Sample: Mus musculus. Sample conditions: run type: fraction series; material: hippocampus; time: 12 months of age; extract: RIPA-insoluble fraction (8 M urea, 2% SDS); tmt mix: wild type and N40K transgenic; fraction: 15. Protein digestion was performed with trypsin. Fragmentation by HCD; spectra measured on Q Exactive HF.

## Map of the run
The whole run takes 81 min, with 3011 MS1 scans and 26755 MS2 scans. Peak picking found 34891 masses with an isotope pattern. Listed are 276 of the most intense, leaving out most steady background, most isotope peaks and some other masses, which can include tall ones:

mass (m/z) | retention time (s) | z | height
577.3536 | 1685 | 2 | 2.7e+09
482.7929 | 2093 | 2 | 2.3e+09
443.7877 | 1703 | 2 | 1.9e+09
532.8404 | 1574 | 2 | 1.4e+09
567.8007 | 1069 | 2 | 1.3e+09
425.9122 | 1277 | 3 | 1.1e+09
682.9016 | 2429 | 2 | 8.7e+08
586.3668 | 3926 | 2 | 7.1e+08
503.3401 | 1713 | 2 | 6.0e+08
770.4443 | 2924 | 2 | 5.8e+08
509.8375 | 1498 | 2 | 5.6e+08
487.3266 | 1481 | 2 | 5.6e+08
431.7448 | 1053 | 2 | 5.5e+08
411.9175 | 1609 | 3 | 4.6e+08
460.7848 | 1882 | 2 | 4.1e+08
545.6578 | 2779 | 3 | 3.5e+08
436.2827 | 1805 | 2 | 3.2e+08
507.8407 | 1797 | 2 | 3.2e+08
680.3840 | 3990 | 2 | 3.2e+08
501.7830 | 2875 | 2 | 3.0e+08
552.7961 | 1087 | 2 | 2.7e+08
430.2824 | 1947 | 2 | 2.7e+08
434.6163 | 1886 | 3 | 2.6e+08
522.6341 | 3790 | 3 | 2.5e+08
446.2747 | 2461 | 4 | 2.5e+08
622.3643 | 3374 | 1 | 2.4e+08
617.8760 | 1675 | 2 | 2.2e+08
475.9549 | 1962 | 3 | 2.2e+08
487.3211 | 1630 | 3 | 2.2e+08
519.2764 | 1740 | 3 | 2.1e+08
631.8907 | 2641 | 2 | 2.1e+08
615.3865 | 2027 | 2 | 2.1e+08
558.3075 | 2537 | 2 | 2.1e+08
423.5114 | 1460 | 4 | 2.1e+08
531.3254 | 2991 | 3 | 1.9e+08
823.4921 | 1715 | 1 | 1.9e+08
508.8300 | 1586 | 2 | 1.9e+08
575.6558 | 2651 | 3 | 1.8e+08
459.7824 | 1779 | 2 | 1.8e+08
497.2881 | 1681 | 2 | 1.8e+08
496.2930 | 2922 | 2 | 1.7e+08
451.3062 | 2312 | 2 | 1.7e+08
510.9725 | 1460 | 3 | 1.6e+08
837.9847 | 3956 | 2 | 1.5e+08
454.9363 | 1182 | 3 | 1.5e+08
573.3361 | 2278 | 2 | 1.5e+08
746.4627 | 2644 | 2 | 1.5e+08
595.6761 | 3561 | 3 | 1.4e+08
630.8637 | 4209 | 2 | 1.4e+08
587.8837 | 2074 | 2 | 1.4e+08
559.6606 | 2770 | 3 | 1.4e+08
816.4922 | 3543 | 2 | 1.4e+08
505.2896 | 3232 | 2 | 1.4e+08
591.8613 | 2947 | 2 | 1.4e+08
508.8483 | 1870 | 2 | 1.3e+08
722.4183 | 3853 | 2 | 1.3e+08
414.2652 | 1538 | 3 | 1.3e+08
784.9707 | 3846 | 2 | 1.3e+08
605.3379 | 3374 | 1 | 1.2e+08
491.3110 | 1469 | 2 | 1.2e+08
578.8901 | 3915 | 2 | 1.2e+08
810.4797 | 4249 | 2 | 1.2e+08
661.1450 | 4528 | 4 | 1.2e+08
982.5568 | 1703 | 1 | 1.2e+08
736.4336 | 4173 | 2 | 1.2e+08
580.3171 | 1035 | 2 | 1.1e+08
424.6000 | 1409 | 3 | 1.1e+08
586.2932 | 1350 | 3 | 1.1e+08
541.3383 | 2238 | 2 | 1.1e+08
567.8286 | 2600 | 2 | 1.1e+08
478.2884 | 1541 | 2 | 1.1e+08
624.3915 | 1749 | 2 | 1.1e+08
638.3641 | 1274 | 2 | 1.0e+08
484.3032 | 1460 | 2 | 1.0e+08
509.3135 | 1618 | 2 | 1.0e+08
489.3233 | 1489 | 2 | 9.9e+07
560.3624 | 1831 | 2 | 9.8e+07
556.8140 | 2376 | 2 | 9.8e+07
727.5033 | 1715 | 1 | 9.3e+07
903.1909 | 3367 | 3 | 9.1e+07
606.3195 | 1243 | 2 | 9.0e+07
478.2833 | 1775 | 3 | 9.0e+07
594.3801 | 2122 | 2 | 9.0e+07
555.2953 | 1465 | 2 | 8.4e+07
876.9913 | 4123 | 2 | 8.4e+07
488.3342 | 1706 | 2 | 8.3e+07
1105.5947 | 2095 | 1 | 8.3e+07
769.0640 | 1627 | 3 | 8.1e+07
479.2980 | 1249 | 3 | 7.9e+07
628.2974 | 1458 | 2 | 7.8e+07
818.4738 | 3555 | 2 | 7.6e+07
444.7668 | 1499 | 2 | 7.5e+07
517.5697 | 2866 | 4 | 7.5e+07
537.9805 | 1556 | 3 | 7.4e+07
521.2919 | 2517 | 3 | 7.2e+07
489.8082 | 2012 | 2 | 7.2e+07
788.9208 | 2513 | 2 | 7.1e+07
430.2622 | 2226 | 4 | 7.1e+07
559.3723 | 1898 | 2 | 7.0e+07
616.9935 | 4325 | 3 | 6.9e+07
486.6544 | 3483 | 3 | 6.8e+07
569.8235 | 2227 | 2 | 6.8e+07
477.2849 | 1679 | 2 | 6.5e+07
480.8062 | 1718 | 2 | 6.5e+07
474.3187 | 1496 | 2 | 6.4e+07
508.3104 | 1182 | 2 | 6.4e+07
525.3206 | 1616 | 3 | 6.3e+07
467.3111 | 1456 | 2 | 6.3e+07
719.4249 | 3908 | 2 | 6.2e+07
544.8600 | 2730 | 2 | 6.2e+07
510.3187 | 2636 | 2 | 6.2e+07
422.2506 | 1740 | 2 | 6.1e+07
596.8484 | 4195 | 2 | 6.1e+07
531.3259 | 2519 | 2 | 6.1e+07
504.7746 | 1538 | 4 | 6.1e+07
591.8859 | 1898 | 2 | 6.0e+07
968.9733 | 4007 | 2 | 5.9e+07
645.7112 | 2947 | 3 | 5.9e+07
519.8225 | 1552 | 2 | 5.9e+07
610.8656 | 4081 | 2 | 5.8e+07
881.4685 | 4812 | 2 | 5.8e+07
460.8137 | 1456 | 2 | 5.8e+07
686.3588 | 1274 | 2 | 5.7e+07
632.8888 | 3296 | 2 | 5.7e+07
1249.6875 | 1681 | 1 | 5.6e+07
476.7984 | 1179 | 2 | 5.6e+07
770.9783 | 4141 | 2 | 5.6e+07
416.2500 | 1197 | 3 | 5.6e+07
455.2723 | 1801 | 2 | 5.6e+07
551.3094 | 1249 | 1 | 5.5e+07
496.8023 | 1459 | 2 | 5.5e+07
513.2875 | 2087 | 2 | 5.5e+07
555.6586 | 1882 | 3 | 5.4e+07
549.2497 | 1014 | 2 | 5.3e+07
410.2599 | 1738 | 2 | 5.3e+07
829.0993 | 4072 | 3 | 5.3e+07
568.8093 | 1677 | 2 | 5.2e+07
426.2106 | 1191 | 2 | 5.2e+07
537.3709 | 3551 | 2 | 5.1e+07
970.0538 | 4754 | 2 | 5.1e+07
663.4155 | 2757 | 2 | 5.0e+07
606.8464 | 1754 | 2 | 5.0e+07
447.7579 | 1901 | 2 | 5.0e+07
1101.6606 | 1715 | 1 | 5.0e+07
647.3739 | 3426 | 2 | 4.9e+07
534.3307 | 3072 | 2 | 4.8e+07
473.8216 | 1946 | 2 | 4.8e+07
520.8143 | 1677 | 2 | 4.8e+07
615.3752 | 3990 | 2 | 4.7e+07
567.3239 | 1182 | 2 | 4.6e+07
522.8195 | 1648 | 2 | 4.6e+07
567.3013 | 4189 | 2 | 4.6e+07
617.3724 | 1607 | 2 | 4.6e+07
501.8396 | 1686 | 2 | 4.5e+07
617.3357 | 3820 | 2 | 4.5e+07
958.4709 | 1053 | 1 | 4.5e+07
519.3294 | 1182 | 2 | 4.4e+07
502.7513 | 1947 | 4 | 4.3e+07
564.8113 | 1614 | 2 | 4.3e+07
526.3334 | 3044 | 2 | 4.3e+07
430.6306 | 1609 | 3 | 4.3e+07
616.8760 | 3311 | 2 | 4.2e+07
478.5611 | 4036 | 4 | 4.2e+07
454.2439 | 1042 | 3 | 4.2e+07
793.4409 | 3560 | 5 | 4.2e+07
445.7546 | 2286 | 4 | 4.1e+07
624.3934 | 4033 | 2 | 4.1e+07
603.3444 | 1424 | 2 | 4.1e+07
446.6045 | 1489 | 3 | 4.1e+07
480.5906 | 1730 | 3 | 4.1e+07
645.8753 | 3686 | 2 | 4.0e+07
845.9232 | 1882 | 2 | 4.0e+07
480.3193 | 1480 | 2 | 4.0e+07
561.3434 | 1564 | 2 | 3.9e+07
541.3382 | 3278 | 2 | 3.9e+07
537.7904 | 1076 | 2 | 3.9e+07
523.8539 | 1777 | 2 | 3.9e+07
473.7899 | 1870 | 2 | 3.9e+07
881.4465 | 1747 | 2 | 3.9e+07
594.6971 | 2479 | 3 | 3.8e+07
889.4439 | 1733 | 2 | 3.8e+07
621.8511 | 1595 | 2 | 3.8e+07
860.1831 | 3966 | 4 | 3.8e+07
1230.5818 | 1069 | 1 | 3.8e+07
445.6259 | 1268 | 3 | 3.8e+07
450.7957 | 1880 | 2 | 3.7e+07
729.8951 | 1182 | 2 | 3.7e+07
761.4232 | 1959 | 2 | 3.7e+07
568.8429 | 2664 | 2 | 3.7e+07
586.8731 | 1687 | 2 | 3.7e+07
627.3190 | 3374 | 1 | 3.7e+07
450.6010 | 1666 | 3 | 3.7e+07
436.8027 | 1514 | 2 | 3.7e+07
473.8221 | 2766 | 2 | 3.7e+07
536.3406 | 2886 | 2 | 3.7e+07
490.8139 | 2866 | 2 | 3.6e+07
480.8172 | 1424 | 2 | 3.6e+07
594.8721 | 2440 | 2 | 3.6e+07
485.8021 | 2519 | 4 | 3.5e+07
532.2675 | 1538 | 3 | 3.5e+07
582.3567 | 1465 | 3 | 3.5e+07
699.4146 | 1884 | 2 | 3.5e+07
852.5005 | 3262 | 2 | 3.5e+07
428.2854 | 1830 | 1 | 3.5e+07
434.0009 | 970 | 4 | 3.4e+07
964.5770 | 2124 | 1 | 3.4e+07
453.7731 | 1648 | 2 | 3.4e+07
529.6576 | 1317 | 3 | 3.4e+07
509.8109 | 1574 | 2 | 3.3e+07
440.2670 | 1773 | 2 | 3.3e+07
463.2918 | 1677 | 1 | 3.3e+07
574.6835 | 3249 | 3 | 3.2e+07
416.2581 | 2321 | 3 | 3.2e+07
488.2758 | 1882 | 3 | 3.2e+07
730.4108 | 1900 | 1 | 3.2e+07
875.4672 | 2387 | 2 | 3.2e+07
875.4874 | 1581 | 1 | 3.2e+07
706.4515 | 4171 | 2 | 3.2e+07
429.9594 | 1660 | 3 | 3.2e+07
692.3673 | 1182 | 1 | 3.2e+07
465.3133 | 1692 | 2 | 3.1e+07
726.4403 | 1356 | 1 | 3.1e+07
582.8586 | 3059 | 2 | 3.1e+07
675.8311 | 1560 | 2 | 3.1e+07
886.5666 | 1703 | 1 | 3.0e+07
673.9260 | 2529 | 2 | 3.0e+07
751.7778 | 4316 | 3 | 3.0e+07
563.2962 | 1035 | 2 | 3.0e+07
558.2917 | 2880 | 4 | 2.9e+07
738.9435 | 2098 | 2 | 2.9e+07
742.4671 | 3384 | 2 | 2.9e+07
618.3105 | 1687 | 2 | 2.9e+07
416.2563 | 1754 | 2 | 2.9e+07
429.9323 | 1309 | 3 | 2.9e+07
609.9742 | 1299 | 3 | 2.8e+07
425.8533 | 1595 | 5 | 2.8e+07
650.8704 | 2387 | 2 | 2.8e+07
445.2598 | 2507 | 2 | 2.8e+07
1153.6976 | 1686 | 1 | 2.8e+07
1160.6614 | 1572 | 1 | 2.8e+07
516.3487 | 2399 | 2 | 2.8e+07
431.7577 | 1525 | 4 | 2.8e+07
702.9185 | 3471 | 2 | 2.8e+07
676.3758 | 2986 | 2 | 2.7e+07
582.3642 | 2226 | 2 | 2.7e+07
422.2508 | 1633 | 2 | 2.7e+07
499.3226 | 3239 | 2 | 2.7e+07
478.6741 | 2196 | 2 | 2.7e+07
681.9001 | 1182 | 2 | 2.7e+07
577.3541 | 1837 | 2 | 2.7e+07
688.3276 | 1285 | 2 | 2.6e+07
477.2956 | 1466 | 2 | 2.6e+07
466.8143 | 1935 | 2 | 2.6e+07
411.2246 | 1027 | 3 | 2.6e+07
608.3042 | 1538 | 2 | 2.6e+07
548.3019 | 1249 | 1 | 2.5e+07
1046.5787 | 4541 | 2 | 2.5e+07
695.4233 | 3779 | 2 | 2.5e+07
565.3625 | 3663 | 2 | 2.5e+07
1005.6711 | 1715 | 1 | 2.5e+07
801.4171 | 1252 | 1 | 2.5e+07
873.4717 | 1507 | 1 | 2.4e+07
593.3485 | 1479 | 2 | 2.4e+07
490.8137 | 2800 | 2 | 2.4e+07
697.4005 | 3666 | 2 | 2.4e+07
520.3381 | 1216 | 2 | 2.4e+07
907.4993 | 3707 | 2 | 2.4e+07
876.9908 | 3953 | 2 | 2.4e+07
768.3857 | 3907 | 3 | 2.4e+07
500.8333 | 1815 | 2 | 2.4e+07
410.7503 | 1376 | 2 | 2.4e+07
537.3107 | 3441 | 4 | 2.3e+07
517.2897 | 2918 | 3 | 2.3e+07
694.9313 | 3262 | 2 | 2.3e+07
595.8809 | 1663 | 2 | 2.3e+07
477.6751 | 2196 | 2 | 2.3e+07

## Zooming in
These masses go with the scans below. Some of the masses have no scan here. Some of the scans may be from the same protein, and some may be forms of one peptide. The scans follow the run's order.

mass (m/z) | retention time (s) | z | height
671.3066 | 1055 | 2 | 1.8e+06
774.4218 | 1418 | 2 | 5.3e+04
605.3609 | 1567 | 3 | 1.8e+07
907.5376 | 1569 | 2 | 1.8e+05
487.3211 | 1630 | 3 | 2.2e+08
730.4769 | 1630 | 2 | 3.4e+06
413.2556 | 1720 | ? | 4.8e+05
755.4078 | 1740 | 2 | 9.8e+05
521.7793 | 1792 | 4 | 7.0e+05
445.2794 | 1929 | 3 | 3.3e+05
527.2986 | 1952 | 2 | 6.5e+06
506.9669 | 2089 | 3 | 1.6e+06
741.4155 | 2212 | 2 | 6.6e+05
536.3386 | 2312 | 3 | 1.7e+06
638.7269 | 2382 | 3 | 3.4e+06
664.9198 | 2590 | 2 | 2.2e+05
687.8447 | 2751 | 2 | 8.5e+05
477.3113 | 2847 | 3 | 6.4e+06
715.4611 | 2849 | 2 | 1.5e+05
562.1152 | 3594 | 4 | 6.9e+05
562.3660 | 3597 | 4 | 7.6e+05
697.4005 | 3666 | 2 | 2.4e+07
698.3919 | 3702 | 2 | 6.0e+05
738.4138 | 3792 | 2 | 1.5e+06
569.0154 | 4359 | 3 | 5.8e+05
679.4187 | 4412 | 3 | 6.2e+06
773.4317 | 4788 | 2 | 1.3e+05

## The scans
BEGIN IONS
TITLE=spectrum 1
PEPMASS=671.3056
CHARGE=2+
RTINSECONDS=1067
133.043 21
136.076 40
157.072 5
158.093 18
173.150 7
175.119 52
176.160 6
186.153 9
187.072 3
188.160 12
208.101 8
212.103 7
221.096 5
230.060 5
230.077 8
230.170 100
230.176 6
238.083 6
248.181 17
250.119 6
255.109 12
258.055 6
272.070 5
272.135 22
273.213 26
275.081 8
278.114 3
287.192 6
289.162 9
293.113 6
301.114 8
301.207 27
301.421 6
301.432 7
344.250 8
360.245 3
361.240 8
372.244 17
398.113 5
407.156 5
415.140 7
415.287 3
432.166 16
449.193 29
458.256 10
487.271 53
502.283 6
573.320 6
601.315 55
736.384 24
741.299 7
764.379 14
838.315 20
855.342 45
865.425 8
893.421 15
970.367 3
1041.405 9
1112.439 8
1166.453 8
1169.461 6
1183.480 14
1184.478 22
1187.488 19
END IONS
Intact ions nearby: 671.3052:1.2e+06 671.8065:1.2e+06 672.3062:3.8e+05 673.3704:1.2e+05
Assignments: 175.12 = y1 +R, 289.16 = y2 +N, 449.19 = y3 +C(cam), 741.30 = y5 +YE, 855.34 = y6 +N, 970.37 = y7 +D, 1041.41 = y8 +A, 301.21 = b1 +(tmt)-A, 372.24 = b2 +A, 487.27 = b3 +D, 601.32 = b4 +N, 764.38 = b5 +Y, 893.42 = b6 +E, 158.09 = y1-NH3, 272.14 = y2-NH3, 432.17 = y3-NH3, 838.32 = y6-NH3, 273.21 = a1, 344.25 = a2, 573.32 = a4, 736.38 = a5, 865.43 = a6, 187.07 = AD internal, 230.08 = DN internal, 250.12 = NY-CO internal, 275.08 = C(cam)N internal, 278.11 = NY internal, 293.11 = YE internal, 301.11 = ADN internal, 407.16 = NYE internal, 133.04 = C(cam) immonium, 136.08 = Y immonium, 230.17 = cleaved tag
Best hit: (tmt)-AADNYEC(cam)NR, very high

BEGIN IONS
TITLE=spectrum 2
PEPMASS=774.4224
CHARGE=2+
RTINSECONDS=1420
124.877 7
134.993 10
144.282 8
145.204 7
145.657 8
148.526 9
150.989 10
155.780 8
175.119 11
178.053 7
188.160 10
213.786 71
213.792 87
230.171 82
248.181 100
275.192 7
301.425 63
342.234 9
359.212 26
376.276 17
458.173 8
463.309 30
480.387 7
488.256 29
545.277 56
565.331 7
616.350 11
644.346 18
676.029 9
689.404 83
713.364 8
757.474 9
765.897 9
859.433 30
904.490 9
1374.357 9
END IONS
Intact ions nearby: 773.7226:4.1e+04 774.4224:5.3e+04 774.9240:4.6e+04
Assignments: 376.28 = y1 +K(tmt), 463.31 = y2 +S, 689.40 = y4 +PE, 904.49 = y6 +SQ, 359.21 = b1 +(tmt)-E, 488.26 = b2 +E, 545.28 = b3 +G, 644.35 = b4 +V, 859.43 = b6 +SQ, 713.36 = b5-H2O, 616.35 = a4, 230.17 = cleaved tag
Best hit: (tmt)-EEGVSQPESK(tmt), very high

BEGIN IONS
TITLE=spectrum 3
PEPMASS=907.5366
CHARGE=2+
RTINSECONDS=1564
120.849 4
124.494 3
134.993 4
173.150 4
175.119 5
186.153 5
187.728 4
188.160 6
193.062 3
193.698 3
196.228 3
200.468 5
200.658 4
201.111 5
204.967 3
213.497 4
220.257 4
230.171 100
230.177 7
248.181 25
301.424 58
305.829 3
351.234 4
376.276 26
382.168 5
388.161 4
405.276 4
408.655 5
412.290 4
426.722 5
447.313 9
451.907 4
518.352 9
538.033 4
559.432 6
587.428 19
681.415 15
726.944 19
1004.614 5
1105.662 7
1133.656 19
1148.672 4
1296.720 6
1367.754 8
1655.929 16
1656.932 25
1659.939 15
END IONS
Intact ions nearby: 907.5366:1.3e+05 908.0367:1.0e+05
Assignments: 376.28 = y1 +K(tmt), 447.31 = y2 +A, 518.35 = y3 +A, 681.42 = y4 +Y, 587.43 = b1 +(tmt)-K(tmt), 1004.61 = b5, 1133.66 = b6 +E, 1296.72 = b7 +Y, 1367.75 = b8 +A, 559.43 = a1, 1105.66 = a6, 230.17 = cleaved tag
Best hit: (tmt)-K(tmt)TSTQEYAAK(tmt), very high

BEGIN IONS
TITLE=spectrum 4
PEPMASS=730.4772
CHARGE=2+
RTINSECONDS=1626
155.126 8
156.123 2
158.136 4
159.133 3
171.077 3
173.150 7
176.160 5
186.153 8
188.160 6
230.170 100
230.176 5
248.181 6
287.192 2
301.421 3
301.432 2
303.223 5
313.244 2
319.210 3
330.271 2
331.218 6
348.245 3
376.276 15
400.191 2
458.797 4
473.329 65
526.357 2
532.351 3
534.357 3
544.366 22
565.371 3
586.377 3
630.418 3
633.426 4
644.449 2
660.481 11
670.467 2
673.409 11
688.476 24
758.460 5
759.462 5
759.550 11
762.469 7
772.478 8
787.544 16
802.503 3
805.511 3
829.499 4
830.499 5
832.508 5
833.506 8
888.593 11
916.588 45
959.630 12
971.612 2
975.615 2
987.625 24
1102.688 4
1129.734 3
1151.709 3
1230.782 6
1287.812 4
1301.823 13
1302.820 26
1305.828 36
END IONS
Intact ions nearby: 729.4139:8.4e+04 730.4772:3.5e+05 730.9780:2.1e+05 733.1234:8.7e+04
Assignments: 376.28 = y1 +K(tmt), 473.33 = y2 +P, 544.37 = y3 +A, 673.41 = y4 +E, 772.48 = y5 +V, 1129.73 = y6 +K(tmt), 565.37 = y6 2+, 331.22 = b1 +(tmt)-T, 688.48 = b2 +K(tmt), 787.54 = b3 +V, 916.59 = b4 +E, 458.80 = b4 2+, 987.63 = b5 +A, 526.36 = y3-H2O, 670.47 = b2-H2O, 303.22 = a1, 660.48 = a2, 759.55 = a3, 888.59 = a4, 959.63 = a5, 586.38 = K(tmt)VE internal, 230.17 = cleaved tag
Best hit: (tmt)-TK(tmt)VEAPK(tmt), very high

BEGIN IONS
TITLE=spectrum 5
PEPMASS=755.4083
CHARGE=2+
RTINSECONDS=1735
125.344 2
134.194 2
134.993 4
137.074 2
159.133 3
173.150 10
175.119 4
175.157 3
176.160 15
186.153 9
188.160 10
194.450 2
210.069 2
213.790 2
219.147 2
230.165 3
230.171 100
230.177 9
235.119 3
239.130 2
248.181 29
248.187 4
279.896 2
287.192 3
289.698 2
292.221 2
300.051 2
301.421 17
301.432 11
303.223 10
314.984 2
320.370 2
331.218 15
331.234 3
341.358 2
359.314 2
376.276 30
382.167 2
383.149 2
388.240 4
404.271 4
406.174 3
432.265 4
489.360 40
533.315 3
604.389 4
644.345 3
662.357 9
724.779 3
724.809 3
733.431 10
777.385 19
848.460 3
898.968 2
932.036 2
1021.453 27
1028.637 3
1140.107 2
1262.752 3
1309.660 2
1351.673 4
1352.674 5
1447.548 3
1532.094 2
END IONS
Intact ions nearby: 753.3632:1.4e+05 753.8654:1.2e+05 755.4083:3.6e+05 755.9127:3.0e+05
Assignments: 376.28 = y1 +K(tmt), 489.36 = y2 +L, 604.39 = y3 +D, 733.43 = y4 +E, 848.46 = y5 +D, 331.22 = b1 +(tmt)-T, 432.27 = b2 +T, 533.32 = b3 +T, 662.36 = b4 +E, 777.39 = b5 +D, 1021.45 = b7 +ED, 644.35 = b4-H2O, 303.22 = a1, 404.27 = a2, 230.17 = cleaved tag
Best hit: (tmt)-TTTEDEDLK(tmt), very high

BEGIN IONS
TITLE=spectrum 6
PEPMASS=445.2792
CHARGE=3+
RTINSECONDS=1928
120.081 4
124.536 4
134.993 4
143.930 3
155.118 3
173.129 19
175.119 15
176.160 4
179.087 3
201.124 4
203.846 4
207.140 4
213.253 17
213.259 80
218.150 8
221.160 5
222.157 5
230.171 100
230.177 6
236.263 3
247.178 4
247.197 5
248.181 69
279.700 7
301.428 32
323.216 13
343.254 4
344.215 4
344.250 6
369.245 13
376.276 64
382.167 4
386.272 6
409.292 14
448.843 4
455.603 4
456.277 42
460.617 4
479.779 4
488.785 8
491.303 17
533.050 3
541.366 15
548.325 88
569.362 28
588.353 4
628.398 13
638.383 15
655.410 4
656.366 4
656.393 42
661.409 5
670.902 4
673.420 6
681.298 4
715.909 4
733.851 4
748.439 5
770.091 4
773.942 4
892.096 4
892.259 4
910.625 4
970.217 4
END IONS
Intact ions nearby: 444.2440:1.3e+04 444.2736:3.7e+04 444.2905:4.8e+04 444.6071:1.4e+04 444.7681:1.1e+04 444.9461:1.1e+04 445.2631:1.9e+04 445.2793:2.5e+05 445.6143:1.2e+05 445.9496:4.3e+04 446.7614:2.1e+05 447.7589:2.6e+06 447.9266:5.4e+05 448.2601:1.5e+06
Assignments: 376.28 = y1 +K(tmt), 491.30 = y2 +D, 548.33 = y3 +G, 661.41 = y4 +L, 748.44 = y5 +S, 386.27 = b1 +(tmt)-R, 673.42 = b4 +SLS, 479.78 = b7 2+ +LGD, 456.28 = b2-NH3, 569.36 = b3-NH3, 655.41 = b4-H2O, 656.39 = b4-NH3, 230.17 = cleaved tag
Best hit: (tmt)-RSLSLGDK(tmt), very high

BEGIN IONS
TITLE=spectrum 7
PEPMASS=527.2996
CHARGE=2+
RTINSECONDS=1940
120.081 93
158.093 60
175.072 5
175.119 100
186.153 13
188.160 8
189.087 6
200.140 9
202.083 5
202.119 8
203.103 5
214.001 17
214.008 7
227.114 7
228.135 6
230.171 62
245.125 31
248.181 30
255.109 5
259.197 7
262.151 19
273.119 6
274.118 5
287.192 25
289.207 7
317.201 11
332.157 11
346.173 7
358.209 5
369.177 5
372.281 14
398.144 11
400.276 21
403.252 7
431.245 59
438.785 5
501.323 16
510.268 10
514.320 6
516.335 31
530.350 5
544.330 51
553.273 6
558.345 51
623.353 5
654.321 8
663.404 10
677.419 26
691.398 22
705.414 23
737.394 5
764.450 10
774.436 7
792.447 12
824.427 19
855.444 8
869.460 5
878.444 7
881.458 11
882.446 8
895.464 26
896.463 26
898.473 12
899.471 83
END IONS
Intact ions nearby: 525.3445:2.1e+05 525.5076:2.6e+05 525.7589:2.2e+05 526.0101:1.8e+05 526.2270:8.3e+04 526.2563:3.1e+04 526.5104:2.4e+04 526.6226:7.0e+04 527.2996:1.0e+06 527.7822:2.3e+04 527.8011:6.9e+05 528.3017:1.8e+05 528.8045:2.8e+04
Assignments: 175.12 = y1 +R, 262.15 = y2 +S, 553.27 = y5 +GFS, 654.32 = y6 +T, 287.19 = b1 +(tmt)-G, 400.28 = b2 +L, 501.32 = b3 +T, 558.35 = b4 +G, 705.41 = b5 +F, 792.45 = b6 +S, 158.09 = y1-NH3, 245.13 = y2-NH3, 332.16 = y3-NH3, 774.44 = b6-H2O, 259.20 = a1, 372.28 = a2, 530.35 = a4, 677.42 = a5, 764.45 = a6, 175.07 = SS internal, 120.08 = F immonium, 230.17 = cleaved tag
Best hit: (tmt)-GLTGFSSR, high
Probably co-isolated: (tmt)-SNLFTSR, 2+, precursor 527.30. Ions: 431.25 = b2, 510.27 = y4, 544.33 = b3, 623.35 = y5, 691.40 = b4, 737.39 = y6

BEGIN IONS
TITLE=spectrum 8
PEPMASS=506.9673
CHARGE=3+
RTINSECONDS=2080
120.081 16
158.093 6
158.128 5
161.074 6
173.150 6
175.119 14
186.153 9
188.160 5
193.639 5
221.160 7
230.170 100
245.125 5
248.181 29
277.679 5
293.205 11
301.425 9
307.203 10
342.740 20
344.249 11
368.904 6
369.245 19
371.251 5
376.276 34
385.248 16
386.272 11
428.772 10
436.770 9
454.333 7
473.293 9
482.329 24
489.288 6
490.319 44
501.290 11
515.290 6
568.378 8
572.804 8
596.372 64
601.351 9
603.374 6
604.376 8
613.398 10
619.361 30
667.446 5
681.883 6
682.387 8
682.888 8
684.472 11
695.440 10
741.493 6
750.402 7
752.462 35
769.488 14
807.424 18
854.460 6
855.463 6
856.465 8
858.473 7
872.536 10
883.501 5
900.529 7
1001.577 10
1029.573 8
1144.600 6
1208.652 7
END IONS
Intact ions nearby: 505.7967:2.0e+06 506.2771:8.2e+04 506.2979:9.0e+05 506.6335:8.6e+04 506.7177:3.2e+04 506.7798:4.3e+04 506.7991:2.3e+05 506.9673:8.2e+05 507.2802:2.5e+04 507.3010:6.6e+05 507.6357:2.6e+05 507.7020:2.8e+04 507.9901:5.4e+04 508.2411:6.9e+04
Assignments: 376.28 = y1 +K(tmt), 490.32 = y2 +N, 619.36 = y3 +E, 750.40 = y4 +M, 807.42 = y5 +G, 386.27 = b1 +(tmt)-R, 193.64 = b1 2+, 613.40 = b3 +LN, 307.20 = b3 2+, 769.49 = b5 +VG, 385.25 = b5 2+, 900.53 = b6 +M, 1029.57 = b7 +E, 515.29 = b7 2+, 473.29 = y2-NH3, 601.35 = y3-H2O, 482.33 = b2-NH3, 596.37 = b3-NH3, 695.44 = b4-NH3, 752.46 = b5-NH3, 883.50 = b6-NH3, 741.49 = a5, 872.54 = a6, 1001.58 = a7, 501.29 = precursor-NH3 3+, 230.17 = cleaved tag
Best hit: (tmt)-RLNVGMENK(tmt), very high

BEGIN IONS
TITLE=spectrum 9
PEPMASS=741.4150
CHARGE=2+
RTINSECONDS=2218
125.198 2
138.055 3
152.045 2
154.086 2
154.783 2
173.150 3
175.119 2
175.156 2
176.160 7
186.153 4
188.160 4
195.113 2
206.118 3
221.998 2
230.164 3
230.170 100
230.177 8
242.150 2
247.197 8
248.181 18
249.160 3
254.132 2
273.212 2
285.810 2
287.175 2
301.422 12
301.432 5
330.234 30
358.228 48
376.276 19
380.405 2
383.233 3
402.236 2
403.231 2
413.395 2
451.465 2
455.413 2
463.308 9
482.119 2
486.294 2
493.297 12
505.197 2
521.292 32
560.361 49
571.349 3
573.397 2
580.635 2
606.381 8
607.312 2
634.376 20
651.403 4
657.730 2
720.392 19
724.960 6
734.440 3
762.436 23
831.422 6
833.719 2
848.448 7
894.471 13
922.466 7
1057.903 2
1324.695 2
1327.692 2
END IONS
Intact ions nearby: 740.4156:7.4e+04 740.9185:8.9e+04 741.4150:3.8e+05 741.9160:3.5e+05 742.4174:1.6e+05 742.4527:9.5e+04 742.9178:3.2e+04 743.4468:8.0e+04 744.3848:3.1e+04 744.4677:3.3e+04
Assignments: 376.28 = y1 +K(tmt), 463.31 = y2 +S, 560.36 = y3 +P, 720.39 = y4 +C(cam), 848.45 = y5 +Q, 358.23 = b1 +(tmt)-Q, 521.29 = b2 +Y, 634.38 = b3 +L, 762.44 = b4 +Q, 922.47 = b5 +C(cam), 831.42 = y5-NH3, 330.23 = a1, 493.30 = a2, 606.38 = a3, 734.44 = a4, 894.47 = a5, 242.15 = LQ internal, 230.17 = cleaved tag
Best hit: (tmt)-QYLQC(cam)PSK(tmt), very high

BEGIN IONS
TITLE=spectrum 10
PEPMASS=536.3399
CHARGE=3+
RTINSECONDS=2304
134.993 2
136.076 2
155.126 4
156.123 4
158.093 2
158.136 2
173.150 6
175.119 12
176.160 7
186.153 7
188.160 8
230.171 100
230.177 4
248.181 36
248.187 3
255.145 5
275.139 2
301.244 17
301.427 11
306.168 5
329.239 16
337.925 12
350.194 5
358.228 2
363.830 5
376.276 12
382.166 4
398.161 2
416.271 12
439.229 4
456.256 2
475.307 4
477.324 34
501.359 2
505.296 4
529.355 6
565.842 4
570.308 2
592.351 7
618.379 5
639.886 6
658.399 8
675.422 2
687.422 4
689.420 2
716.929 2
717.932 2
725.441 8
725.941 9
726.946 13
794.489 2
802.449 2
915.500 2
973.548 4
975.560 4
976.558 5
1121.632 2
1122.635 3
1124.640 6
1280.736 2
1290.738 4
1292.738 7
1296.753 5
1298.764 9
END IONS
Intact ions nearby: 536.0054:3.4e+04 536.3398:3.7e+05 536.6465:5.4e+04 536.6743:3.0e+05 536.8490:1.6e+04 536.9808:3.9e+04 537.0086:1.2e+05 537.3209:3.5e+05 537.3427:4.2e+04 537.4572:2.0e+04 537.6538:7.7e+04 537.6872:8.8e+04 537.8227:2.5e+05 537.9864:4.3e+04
Assignments: 376.28 = y1 +K(tmt), 477.32 = y2 +T, 592.35 = y3 +D, 475.31 = y4 2+ +K(tmt), 639.89 = y7 2+ +SLE, 329.24 = b1 +(tmt)-V, 416.27 = b2 +S, 529.36 = b3 +L, 658.40 = b4 +E, 565.84 = b6 2+ +K(tmt)D, 301.24 = a1, 501.36 = a3, 687.42 = SLEK(tmt) internal, 230.17 = cleaved tag
Best hit: (tmt)-VSLEK(tmt)DTK(tmt), very high

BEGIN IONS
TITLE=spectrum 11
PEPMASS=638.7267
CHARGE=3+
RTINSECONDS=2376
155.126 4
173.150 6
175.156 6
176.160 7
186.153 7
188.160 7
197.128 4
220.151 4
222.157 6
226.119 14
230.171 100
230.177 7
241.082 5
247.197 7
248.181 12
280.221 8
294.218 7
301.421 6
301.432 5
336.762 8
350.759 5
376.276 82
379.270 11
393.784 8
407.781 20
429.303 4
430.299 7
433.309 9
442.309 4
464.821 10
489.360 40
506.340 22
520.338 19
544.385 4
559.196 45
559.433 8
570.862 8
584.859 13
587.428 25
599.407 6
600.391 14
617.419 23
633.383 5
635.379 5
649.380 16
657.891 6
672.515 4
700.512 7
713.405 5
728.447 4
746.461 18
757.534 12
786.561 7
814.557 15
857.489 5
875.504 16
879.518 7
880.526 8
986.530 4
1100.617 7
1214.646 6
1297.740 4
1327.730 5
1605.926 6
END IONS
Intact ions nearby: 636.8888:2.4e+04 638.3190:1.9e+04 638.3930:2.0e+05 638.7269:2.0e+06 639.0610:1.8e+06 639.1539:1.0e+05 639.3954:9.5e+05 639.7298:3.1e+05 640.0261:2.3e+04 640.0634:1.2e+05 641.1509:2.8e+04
Assignments: 376.28 = y1 +K(tmt), 489.36 = y2 +I, 617.42 = y3 +Q, 746.46 = y4 +E, 875.50 = y5 +E, 1100.62 = y7 +PQ, 587.43 = b1 +(tmt)-K(tmt), 294.22 = b1 2+, 700.51 = b2 +L, 350.76 = b2 2+, 757.53 = b3 +G, 379.27 = b3 2+, 814.56 = b4 +G, 407.78 = b4 2+, 520.34 = b6 2+ +PQ, 584.86 = b7 2+ +E, 649.38 = b8 2+ +E, 713.41 = b9 2+ +Q, 599.41 = y3-H2O, 600.39 = y3-NH3, 728.45 = y4-H2O, 857.49 = y5-H2O, 986.53 = y6-NH3, 559.43 = a1, 672.52 = a2, 786.56 = a4, 226.12 = PQ internal, 230.17 = cleaved tag
Best hit: (tmt)-K(tmt)LGGPQEEQIK(tmt), very high

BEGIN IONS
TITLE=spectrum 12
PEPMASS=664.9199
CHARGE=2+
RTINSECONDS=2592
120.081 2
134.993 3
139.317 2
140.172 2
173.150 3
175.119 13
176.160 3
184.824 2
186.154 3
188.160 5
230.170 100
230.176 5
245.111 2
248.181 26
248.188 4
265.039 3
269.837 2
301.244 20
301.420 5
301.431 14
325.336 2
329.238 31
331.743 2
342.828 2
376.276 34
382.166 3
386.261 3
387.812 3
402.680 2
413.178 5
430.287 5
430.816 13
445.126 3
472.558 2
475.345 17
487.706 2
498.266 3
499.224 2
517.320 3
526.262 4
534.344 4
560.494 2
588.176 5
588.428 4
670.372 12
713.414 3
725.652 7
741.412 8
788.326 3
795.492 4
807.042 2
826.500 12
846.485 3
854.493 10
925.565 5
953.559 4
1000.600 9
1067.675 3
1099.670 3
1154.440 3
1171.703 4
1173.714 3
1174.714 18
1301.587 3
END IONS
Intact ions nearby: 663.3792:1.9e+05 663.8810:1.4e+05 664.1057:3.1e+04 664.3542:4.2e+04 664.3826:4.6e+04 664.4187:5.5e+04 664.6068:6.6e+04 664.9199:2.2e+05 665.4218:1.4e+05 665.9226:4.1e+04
Assignments: 376.28 = y1 +K(tmt), 475.35 = y2 +V, 588.43 = y3 +I, 1000.60 = y7, 329.24 = b1 +(tmt)-V, 430.29 = b2 +T, 517.32 = b3 +S, 670.37 = b4 +H(ox), 741.41 = b5 +A, 854.49 = b6 +I, 953.56 = b7 +V, 795.49 = y5-NH3, 301.24 = a1, 713.41 = a5, 826.50 = a6, 925.57 = a7, 413.18 = TSH(ox)A internal, 230.17 = cleaved tag
Best hit: (tmt)-VTSH(ox)AIVK(tmt), high

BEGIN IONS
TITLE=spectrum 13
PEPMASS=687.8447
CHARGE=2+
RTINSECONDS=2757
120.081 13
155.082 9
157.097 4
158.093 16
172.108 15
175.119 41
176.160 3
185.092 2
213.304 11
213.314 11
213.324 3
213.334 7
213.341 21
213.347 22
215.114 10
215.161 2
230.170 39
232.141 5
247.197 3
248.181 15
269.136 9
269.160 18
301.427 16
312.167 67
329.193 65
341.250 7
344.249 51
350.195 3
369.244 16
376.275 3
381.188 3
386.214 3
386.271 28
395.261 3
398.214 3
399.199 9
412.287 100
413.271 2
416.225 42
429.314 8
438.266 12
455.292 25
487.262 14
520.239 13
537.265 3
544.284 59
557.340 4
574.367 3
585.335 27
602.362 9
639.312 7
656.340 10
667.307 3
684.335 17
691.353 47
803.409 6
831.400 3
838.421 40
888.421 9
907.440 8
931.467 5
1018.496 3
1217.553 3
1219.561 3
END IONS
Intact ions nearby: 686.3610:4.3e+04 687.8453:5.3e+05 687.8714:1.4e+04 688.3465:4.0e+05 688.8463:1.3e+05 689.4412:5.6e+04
Assignments: 175.12 = y1 +R, 232.14 = y2 +G, 329.19 = y3 +P, 416.23 = y4 +S, 487.26 = y5 +A, 544.28 = y6 +G, 691.35 = y7 +F, 838.42 = y8 +F, 386.27 = b1 +(tmt)-R, 537.27 = b2 +C(triox), 684.34 = b3 +F, 831.40 = b4 +F, 888.42 = b5 +G, 158.09 = y1-NH3, 215.11 = y2-NH3, 312.17 = y3-NH3, 398.21 = y4-H2O, 399.20 = y4-NH3, 520.24 = b2-NH3, 667.31 = b3-NH3, 656.34 = a3, 803.41 = a4, 155.08 = PG internal, 157.10 = SP-CO internal, 185.09 = SP internal, 120.08 = F immonium, 230.17 = cleaved tag
Best hit: (tmt)-RC(triox)FFGASPGR, high

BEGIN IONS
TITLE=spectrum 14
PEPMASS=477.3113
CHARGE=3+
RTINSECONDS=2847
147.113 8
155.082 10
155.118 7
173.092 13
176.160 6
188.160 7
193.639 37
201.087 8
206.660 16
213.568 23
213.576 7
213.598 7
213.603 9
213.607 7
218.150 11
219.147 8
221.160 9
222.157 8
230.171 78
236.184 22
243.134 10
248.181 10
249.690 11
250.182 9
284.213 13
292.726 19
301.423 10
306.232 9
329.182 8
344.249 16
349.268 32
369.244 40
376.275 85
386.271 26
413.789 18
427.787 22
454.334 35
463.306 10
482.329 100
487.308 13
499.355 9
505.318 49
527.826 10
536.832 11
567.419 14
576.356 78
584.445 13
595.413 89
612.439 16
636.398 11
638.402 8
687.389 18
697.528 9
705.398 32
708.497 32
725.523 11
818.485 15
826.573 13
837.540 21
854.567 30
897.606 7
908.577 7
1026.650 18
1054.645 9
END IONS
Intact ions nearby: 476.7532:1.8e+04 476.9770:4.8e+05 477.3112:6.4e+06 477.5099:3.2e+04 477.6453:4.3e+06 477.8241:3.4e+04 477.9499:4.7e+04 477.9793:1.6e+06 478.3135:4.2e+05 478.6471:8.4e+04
Assignments: 376.28 = y1 +K(tmt), 505.32 = y2 +E, 576.36 = y3 +A, 705.40 = y4 +E, 818.49 = y5 +L, 386.27 = b1 +(tmt)-R, 193.64 = b1 2+, 499.36 = b2 +I, 250.18 = b2 2+, 612.44 = b3 +I, 725.52 = b4 +L, 854.57 = b5 +E, 427.79 = b5 2+, 463.31 = b6 2+ +A, 1054.65 = b7 +E, 527.83 = b7 2+, 487.31 = y2-H2O, 687.39 = y4-H2O, 482.33 = b2-NH3, 595.41 = b3-NH3, 708.50 = b4-NH3, 837.54 = b5-NH3, 908.58 = b6-NH3, 584.45 = a3, 697.53 = a4, 826.57 = a5, 1026.65 = a7, 173.09 = EA-CO internal, 201.09 = EA internal, 243.13 = LE internal, 230.17 = cleaved tag
Best hit: (tmt)-RIILEAEK(tmt), very high

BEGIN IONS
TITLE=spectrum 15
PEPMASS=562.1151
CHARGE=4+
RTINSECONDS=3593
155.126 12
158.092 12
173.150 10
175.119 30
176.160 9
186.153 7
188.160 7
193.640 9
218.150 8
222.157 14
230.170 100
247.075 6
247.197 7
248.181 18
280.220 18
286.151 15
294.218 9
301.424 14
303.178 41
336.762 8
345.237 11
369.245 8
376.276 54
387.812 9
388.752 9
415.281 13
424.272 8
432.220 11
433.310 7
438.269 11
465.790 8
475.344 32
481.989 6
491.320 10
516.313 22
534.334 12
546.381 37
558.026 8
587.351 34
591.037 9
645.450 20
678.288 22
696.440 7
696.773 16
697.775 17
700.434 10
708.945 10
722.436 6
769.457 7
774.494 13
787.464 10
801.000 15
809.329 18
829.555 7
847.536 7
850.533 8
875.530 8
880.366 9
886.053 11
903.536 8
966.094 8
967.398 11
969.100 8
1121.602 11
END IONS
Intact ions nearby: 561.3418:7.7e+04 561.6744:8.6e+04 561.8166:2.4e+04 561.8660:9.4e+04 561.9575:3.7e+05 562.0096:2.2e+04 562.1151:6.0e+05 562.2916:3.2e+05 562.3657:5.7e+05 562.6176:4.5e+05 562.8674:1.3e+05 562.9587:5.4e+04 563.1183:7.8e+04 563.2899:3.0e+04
Assignments: 376.28 = y1 +K(tmt), 475.34 = y2 +V, 546.38 = y3 +A, 645.45 = y4 +V, 774.49 = y5 +E, 903.54 = y6 +E, 708.95 = y9 2+ +GK(tmt)V, 294.22 = b1 2+ +(tmt)-K(tmt), 829.56 = b3 +IE, 415.28 = b3 2+, 491.32 = b7 3+, 801.00 = b8 2+ +E, 534.33 = b8 3+, 850.53 = b9 2+ +V, 886.05 = b10 2+ +A, 591.04 = b10 3+, 700.43 = y9-NH3 2+, 230.17 = cleaved tag
Best hit: (tmt)-K(tmt)IEGK(tmt)VEEVAVK(tmt), very high

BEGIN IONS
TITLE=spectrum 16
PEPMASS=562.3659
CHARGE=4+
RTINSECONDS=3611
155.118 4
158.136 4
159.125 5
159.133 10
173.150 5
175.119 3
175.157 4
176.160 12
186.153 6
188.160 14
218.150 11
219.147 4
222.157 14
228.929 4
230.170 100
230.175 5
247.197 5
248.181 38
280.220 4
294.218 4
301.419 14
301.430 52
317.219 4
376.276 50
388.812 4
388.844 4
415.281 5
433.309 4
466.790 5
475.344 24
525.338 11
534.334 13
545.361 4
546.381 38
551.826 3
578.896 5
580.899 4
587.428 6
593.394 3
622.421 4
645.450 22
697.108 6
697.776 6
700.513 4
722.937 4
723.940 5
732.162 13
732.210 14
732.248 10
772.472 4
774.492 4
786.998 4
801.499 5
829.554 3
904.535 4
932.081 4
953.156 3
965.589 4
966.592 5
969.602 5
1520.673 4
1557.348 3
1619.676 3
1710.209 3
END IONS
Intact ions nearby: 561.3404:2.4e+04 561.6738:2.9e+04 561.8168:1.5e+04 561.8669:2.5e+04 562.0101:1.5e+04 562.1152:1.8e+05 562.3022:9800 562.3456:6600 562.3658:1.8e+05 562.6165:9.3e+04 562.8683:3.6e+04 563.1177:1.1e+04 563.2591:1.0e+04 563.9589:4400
Assignments: 376.28 = y1 +K(tmt), 475.34 = y2 +V, 546.38 = y3 +A, 645.45 = y4 +V, 774.49 = y5 +E, 587.43 = b1 +(tmt)-K(tmt), 294.22 = b1 2+, 700.51 = b2 +I, 829.55 = b3 +E, 415.28 = b3 2+, 622.42 = b5 2+ +GK(tmt), 534.33 = b8 3+ +VEE, 230.17 = cleaved tag
Best hit: (tmt)-K(tmt)IEGK(tmt)VEEVAVK(tmt) isolated at M+1, very high

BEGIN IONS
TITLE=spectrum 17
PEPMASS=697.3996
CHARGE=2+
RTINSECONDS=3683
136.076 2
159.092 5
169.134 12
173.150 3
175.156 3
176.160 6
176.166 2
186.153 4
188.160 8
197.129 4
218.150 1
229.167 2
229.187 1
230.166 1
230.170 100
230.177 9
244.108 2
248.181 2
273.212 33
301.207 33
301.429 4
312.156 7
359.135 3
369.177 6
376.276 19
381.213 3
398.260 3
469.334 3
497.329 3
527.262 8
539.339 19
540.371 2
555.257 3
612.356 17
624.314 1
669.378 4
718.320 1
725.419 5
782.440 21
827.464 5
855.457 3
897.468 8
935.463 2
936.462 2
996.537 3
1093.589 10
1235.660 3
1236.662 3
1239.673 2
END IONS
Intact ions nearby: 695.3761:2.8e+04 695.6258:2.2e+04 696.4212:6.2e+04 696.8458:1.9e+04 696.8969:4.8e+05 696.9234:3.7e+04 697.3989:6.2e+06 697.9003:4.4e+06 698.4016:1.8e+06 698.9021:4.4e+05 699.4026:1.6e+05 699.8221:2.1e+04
Assignments: 376.28 = y1 +K(tmt), 539.34 = y2 +Y, 725.42 = y3 +W, 782.44 = y4 +G, 897.47 = y5 +D, 996.54 = y6 +V, 1093.59 = y7 +P, 301.21 = b1 +(tmt)-A, 398.26 = b2 +P, 497.33 = b3 +V, 612.36 = b4 +D, 669.38 = b5 +G, 855.46 = b6 +W, 273.21 = a1, 469.33 = a3, 827.46 = a6, 169.13 = PV-CO internal, 197.13 = PV internal, 244.11 = GW internal, 312.16 = PVD internal, 359.14 = DGW internal, 369.18 = PVDG internal, 555.26 = PVDGW internal, 718.32 = PVDGWY internal, 136.08 = Y immonium, 159.09 = W immonium, 230.17 = cleaved tag
Best hit: (tmt)-APVDGWYK(tmt), very high

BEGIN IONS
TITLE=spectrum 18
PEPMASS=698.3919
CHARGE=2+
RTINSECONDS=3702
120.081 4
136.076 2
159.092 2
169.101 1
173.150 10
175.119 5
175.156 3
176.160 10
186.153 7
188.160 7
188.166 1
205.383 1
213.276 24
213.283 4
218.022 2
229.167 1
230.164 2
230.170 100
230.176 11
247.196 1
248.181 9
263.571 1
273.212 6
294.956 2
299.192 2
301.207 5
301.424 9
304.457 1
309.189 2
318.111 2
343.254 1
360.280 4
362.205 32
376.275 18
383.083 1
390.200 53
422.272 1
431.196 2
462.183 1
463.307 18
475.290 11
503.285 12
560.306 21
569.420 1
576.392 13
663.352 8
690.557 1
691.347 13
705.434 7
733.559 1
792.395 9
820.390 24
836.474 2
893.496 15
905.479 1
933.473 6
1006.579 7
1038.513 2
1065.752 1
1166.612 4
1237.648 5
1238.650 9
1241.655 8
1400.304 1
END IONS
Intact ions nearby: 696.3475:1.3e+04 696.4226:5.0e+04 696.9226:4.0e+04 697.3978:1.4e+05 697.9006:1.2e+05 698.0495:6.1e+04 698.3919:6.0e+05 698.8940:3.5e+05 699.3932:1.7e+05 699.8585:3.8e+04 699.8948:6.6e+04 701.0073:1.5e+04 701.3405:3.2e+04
Assignments: 376.28 = y1 +K(tmt), 463.31 = y2 +S, 576.39 = y3 +L, 705.43 = y4 +E, 836.47 = y5 +M, 893.50 = y6 +G, 1006.58 = y7 +I, 390.20 = b1 +(tmt)-C(cam), 503.29 = b2 +I, 560.31 = b3 +G, 691.35 = b4 +M, 820.39 = b5 +E, 933.47 = b6 +L, 362.21 = a1, 475.29 = a2, 663.35 = a4, 792.40 = a5, 905.48 = a6, 318.11 = GME internal, 431.20 = IGME internal, 230.17 = cleaved tag
Best hit: (tmt)-C(cam)IGMELSK(tmt), very high

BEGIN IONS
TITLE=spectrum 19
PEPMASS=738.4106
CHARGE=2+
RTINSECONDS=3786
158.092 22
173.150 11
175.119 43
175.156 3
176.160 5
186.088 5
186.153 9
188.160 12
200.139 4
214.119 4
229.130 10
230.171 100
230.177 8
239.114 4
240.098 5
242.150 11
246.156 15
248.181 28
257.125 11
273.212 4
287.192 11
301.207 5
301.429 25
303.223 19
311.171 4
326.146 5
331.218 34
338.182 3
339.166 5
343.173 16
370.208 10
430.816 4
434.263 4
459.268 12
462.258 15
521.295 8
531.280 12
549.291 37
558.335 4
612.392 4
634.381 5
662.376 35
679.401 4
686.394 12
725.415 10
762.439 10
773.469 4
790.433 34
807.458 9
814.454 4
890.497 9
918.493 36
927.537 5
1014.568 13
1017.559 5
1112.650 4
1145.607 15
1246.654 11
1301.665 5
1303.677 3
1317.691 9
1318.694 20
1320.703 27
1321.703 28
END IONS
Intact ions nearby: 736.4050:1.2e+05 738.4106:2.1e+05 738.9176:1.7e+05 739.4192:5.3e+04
Assignments: 175.12 = y1 +R, 246.16 = y2 +A, 459.27 = y4 +VN, 558.34 = y5 +V, 686.39 = y6 +Q, 814.45 = y7 +Q, 927.54 = y8 +L, 1014.57 = y9 +S, 1145.61 = y10 +M, 331.22 = b1 +(tmt)-T, 462.26 = b2 +M, 549.29 = b3 +S, 662.38 = b4 +L, 790.43 = b5 +Q, 918.49 = b6 +Q, 1017.56 = b7 +V, 158.09 = y1-NH3, 229.13 = y2-NH3, 343.17 = y3-NH3, 531.28 = b3-H2O, 303.22 = a1, 434.26 = a2, 521.30 = a3, 634.38 = a4, 762.44 = a5, 890.50 = a6, 186.09 = NA internal, 214.12 = VN internal, 242.15 = LQ internal, 257.13 = QQ internal, 370.21 = LQQ internal, 230.17 = cleaved tag
Best hit: (tmt)-TMSLQQVVNAR, high

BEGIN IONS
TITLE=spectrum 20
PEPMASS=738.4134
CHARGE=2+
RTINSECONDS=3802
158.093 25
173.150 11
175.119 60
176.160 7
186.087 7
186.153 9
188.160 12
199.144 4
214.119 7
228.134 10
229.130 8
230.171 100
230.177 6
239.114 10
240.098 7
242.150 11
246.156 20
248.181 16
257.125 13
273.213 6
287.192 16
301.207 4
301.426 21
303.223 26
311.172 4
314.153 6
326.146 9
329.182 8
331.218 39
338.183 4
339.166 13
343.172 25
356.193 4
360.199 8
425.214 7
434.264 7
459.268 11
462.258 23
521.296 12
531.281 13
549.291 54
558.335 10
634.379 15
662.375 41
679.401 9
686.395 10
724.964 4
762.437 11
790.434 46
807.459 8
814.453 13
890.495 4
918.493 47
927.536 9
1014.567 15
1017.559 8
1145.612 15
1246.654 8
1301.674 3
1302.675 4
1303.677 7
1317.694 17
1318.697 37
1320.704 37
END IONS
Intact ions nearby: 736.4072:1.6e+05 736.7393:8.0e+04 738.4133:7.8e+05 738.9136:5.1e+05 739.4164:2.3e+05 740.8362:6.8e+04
Same precursor as scan 19 and at about the same time. Shared peaks include that scan's y2, y4, y5, y6, y7, y8, y9 and y10.
Assignments: 175.12 = y1 +R, 246.16 = y2 +A, 360.20 = y3 +N, 459.27 = y4 +V, 558.34 = y5 +V, 686.40 = y6 +Q, 814.45 = y7 +Q, 927.54 = y8 +L, 1014.57 = y9 +S, 1145.61 = y10 +M, 331.22 = b1 +(tmt)-T, 462.26 = b2 +M, 549.29 = b3 +S, 662.38 = b4 +L, 790.43 = b5 +Q, 918.49 = b6 +Q, 1017.56 = b7 +V, 158.09 = y1-NH3, 229.13 = y2-NH3, 343.17 = y3-NH3, 531.28 = b3-H2O, 303.22 = a1, 434.26 = a2, 521.30 = a3, 634.38 = a4, 762.44 = a5, 890.50 = a6, 186.09 = NA internal, 199.14 = VV internal, 214.12 = VN internal, 228.13 = QV internal, 242.15 = LQ internal, 257.13 = QQ internal, 311.17 = SLQ-H2O internal, 329.18 = SLQ internal, 356.19 = QQV internal, 230.17 = cleaved tag
Best hit: (tmt)-TMSLQQVVNAR, very high

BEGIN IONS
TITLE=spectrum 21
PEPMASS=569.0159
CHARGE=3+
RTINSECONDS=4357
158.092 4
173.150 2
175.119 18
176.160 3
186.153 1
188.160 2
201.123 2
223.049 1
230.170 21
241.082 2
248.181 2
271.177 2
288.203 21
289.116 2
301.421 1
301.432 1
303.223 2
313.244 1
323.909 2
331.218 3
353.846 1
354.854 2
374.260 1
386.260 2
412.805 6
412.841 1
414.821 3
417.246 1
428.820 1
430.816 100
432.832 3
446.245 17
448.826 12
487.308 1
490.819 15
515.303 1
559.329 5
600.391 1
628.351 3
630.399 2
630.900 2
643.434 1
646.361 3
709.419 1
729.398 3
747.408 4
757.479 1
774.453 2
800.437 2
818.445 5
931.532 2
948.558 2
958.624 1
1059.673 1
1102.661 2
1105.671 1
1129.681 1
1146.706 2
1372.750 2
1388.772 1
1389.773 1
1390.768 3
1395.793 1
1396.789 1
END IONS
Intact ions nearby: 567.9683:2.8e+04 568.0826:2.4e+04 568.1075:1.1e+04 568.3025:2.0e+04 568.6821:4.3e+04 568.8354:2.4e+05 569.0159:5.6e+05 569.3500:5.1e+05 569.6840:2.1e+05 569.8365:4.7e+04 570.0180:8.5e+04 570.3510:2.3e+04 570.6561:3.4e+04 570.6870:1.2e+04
Assignments: 175.12 = y1 +R, 288.20 = y2 +I, 417.25 = y3 +E, 958.62 = y6 +ALK(tmt), 1059.67 = y7 +T, 1146.71 = y8 +S, 630.40 = y9 2+ +I, 331.22 = b1 +(tmt)-T, 446.25 = b2 +D, 559.33 = b3 +I, 646.36 = b4 +S, 747.41 = b5 +T, 818.45 = b6 +A, 931.53 = b7 +L, 709.42 = b9 2+ +K(tmt)E, 158.09 = y1-NH3, 271.18 = y2-NH3, 757.48 = y4-NH3, 1129.68 = y8-NH3, 628.35 = b4-H2O, 729.40 = b5-H2O, 800.44 = b6-H2O, 303.22 = a1, 600.39 = LK(tmt)E internal, 643.43 = TALK(tmt) internal, 230.17 = cleaved tag, 630.90 = y9 2+ isotope
Best hit: (tmt)-TDISTALK(tmt)EIR, very high

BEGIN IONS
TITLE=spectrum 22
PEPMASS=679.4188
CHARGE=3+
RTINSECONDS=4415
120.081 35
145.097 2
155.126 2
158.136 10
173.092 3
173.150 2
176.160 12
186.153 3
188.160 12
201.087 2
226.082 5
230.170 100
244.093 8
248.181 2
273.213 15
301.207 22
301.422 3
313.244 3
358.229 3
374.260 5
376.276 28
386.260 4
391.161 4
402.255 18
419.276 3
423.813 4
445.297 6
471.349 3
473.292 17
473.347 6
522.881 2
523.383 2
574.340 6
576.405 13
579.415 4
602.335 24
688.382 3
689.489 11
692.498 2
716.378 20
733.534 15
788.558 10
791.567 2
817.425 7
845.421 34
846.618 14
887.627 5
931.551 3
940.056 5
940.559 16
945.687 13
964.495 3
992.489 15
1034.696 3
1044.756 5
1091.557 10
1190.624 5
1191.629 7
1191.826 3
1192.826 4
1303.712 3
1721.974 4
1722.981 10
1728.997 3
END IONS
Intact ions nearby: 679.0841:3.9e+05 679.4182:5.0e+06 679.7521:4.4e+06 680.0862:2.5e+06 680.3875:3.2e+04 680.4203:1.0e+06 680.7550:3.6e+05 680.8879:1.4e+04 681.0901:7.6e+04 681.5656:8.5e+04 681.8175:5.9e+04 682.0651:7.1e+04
Assignments: 376.28 = y1 +K(tmt), 733.53 = y2 +K(tmt), 846.62 = y3 +L, 423.81 = y3 2+, 945.69 = y4 +V, 473.35 = y4 2+, 1044.76 = y5 +V, 522.88 = y5 2+, 1191.83 = y6 +F, 301.21 = b1 +(tmt)-A, 402.26 = b2 +T, 473.29 = b3 +A, 602.34 = b4 +E, 716.38 = b5 +N, 845.42 = b6 +E, 992.49 = b7 +F, 1091.56 = b8 +V, 1190.62 = b9 +V, 1303.71 = b10 +L, 273.21 = a1, 374.26 = a2, 445.30 = a3, 574.34 = a4, 688.38 = a5, 817.43 = a6, 964.50 = a7, 145.10 = TA-CO internal, 173.09 = TA internal, 201.09 = AE internal, 226.08 = EN-H2O internal, 244.09 = EN internal, 391.16 = NEF internal, 471.35 = LK(tmt) internal, 120.08 = F immonium, 230.17 = cleaved tag, 523.38 = y5 2+ isotope, 1191.63 = b9 isotope, 1192.83 = y6 isotope
Best hit: (tmt)-ATAENEFVVLK(tmt)K(tmt), very high

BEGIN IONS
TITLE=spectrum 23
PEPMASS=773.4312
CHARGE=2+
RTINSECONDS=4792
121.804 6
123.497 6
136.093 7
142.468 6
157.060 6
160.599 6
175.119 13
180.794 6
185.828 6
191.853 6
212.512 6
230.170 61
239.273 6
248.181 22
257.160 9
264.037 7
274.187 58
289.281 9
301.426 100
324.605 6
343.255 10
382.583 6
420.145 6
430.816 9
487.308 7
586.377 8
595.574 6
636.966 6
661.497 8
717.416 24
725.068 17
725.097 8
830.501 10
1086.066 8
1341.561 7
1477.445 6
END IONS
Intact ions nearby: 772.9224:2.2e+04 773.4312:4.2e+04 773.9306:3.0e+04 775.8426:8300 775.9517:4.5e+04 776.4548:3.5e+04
Assignments: 175.12 = y1 +R, 274.19 = y2 +V, 343.26 = b1 +(tmt)-L, 487.31 = b3 +GS, 586.38 = b4 +V, 717.42 = b5 +M, 830.50 = b6 +L, 257.16 = y2-NH3, 230.17 = cleaved tag
Best hit: (tmt)-LGSVMLPTEDVR, very high

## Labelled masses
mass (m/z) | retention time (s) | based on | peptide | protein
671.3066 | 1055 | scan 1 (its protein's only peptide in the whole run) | (tmt)-AADNYEC(cam)NR | Lypd6 (rests on one peptide)
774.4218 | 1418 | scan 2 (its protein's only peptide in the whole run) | (tmt)-EEGVSQPESK(tmt) | Arid1b (rests on one peptide)
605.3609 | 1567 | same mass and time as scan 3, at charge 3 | (tmt)-K(tmt)TSTQEYAAK(tmt) | Camk2g
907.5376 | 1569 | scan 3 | (tmt)-K(tmt)TSTQEYAAK(tmt) | Camk2g
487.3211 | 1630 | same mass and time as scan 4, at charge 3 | (tmt)-TK(tmt)VEAPK(tmt) | Nefm
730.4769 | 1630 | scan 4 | (tmt)-TK(tmt)VEAPK(tmt) | Nefm
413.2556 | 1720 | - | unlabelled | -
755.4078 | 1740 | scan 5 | (tmt)-TTTEDEDLK(tmt) | Camk2g
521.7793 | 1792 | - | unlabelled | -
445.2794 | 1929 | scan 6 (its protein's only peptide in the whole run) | (tmt)-RSLSLGDK(tmt) | Synrg (rests on one peptide)
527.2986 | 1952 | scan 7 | (tmt)-GLTGFSSR | Krt85 (or a close relative), a contaminant
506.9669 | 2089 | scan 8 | (tmt)-RLNVGMENK(tmt) | Myo5b
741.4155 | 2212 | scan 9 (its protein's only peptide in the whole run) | (tmt)-QYLQC(cam)PSK(tmt) | Shc3 (rests on one peptide)
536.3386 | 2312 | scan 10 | (tmt)-VSLEK(tmt)DTK(tmt) | Nefm
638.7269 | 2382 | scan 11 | (tmt)-K(tmt)LGGPQEEQIK(tmt) | Taldo1
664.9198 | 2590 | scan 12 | (tmt)-VTSH(ox)AIVK(tmt) | Nefm
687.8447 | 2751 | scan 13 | (tmt)-RC(triox)FFGASPGR | Prkcg
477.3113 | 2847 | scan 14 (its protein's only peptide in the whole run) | (tmt)-RIILEAEK(tmt) | Rheb (rests on one peptide)
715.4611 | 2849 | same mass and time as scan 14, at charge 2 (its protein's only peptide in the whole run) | (tmt)-RIILEAEK(tmt) | Rheb (rests on one peptide)
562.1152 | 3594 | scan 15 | (tmt)-K(tmt)IEGK(tmt)VEEVAVK(tmt) | Nefm
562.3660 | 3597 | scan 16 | (tmt)-K(tmt)IEGK(tmt)VEEVAVK(tmt) isolated at M+1 | Nefm
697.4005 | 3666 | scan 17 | (tmt)-APVDGWYK(tmt) | Prkcg
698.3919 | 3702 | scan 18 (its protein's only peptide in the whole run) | (tmt)-C(cam)IGMELSK(tmt) | Osbpl1a (rests on one peptide)
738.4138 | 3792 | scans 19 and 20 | (tmt)-TMSLQQVVNAR | Myo5b
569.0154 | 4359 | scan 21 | (tmt)-TDISTALK(tmt)EIR | Nefm
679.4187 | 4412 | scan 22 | (tmt)-ATAENEFVVLK(tmt)K(tmt) | Krt85 (or a close relative), a contaminant
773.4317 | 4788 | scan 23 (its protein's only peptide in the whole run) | (tmt)-LGSVMLPTEDVR | Usp35 (rests on one peptide)

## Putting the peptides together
- Scans 3 and 5: 2 peptides of Calcium/calmodulin-dependent protein kinase type II subunit gamma (Camk2g, Q923T9). These scans cover residues 34-43 and 387-395 of its 529 residues.
- Scans 4, 10, 12, 15, 16 and 21: 5 peptides of Neurofilament medium polypeptide (Nefm, P08553). These scans cover residues 262-272, 438-444, 581-592, 688-695 and 835-842 of its 848 residues.
- Scans 7 and 22: 2 peptides of Keratin, type II cuticular Hb5 (Krt85, Q9Z2T6), a common contaminant. These scans cover residues 47-54 and 219-230 of its 507 residues.
- Scans 8, 19 and 20: 2 peptides of Unconventional myosin-Vb (Myo5b, P21271). These scans cover residues 391-401 and 919-927 of its 1818 residues.
- Scans 13 and 17: 2 peptides of Protein kinase C gamma type (Prkcg, P63318). These scans cover residues 269-276 and 336-345 of its 697 residues.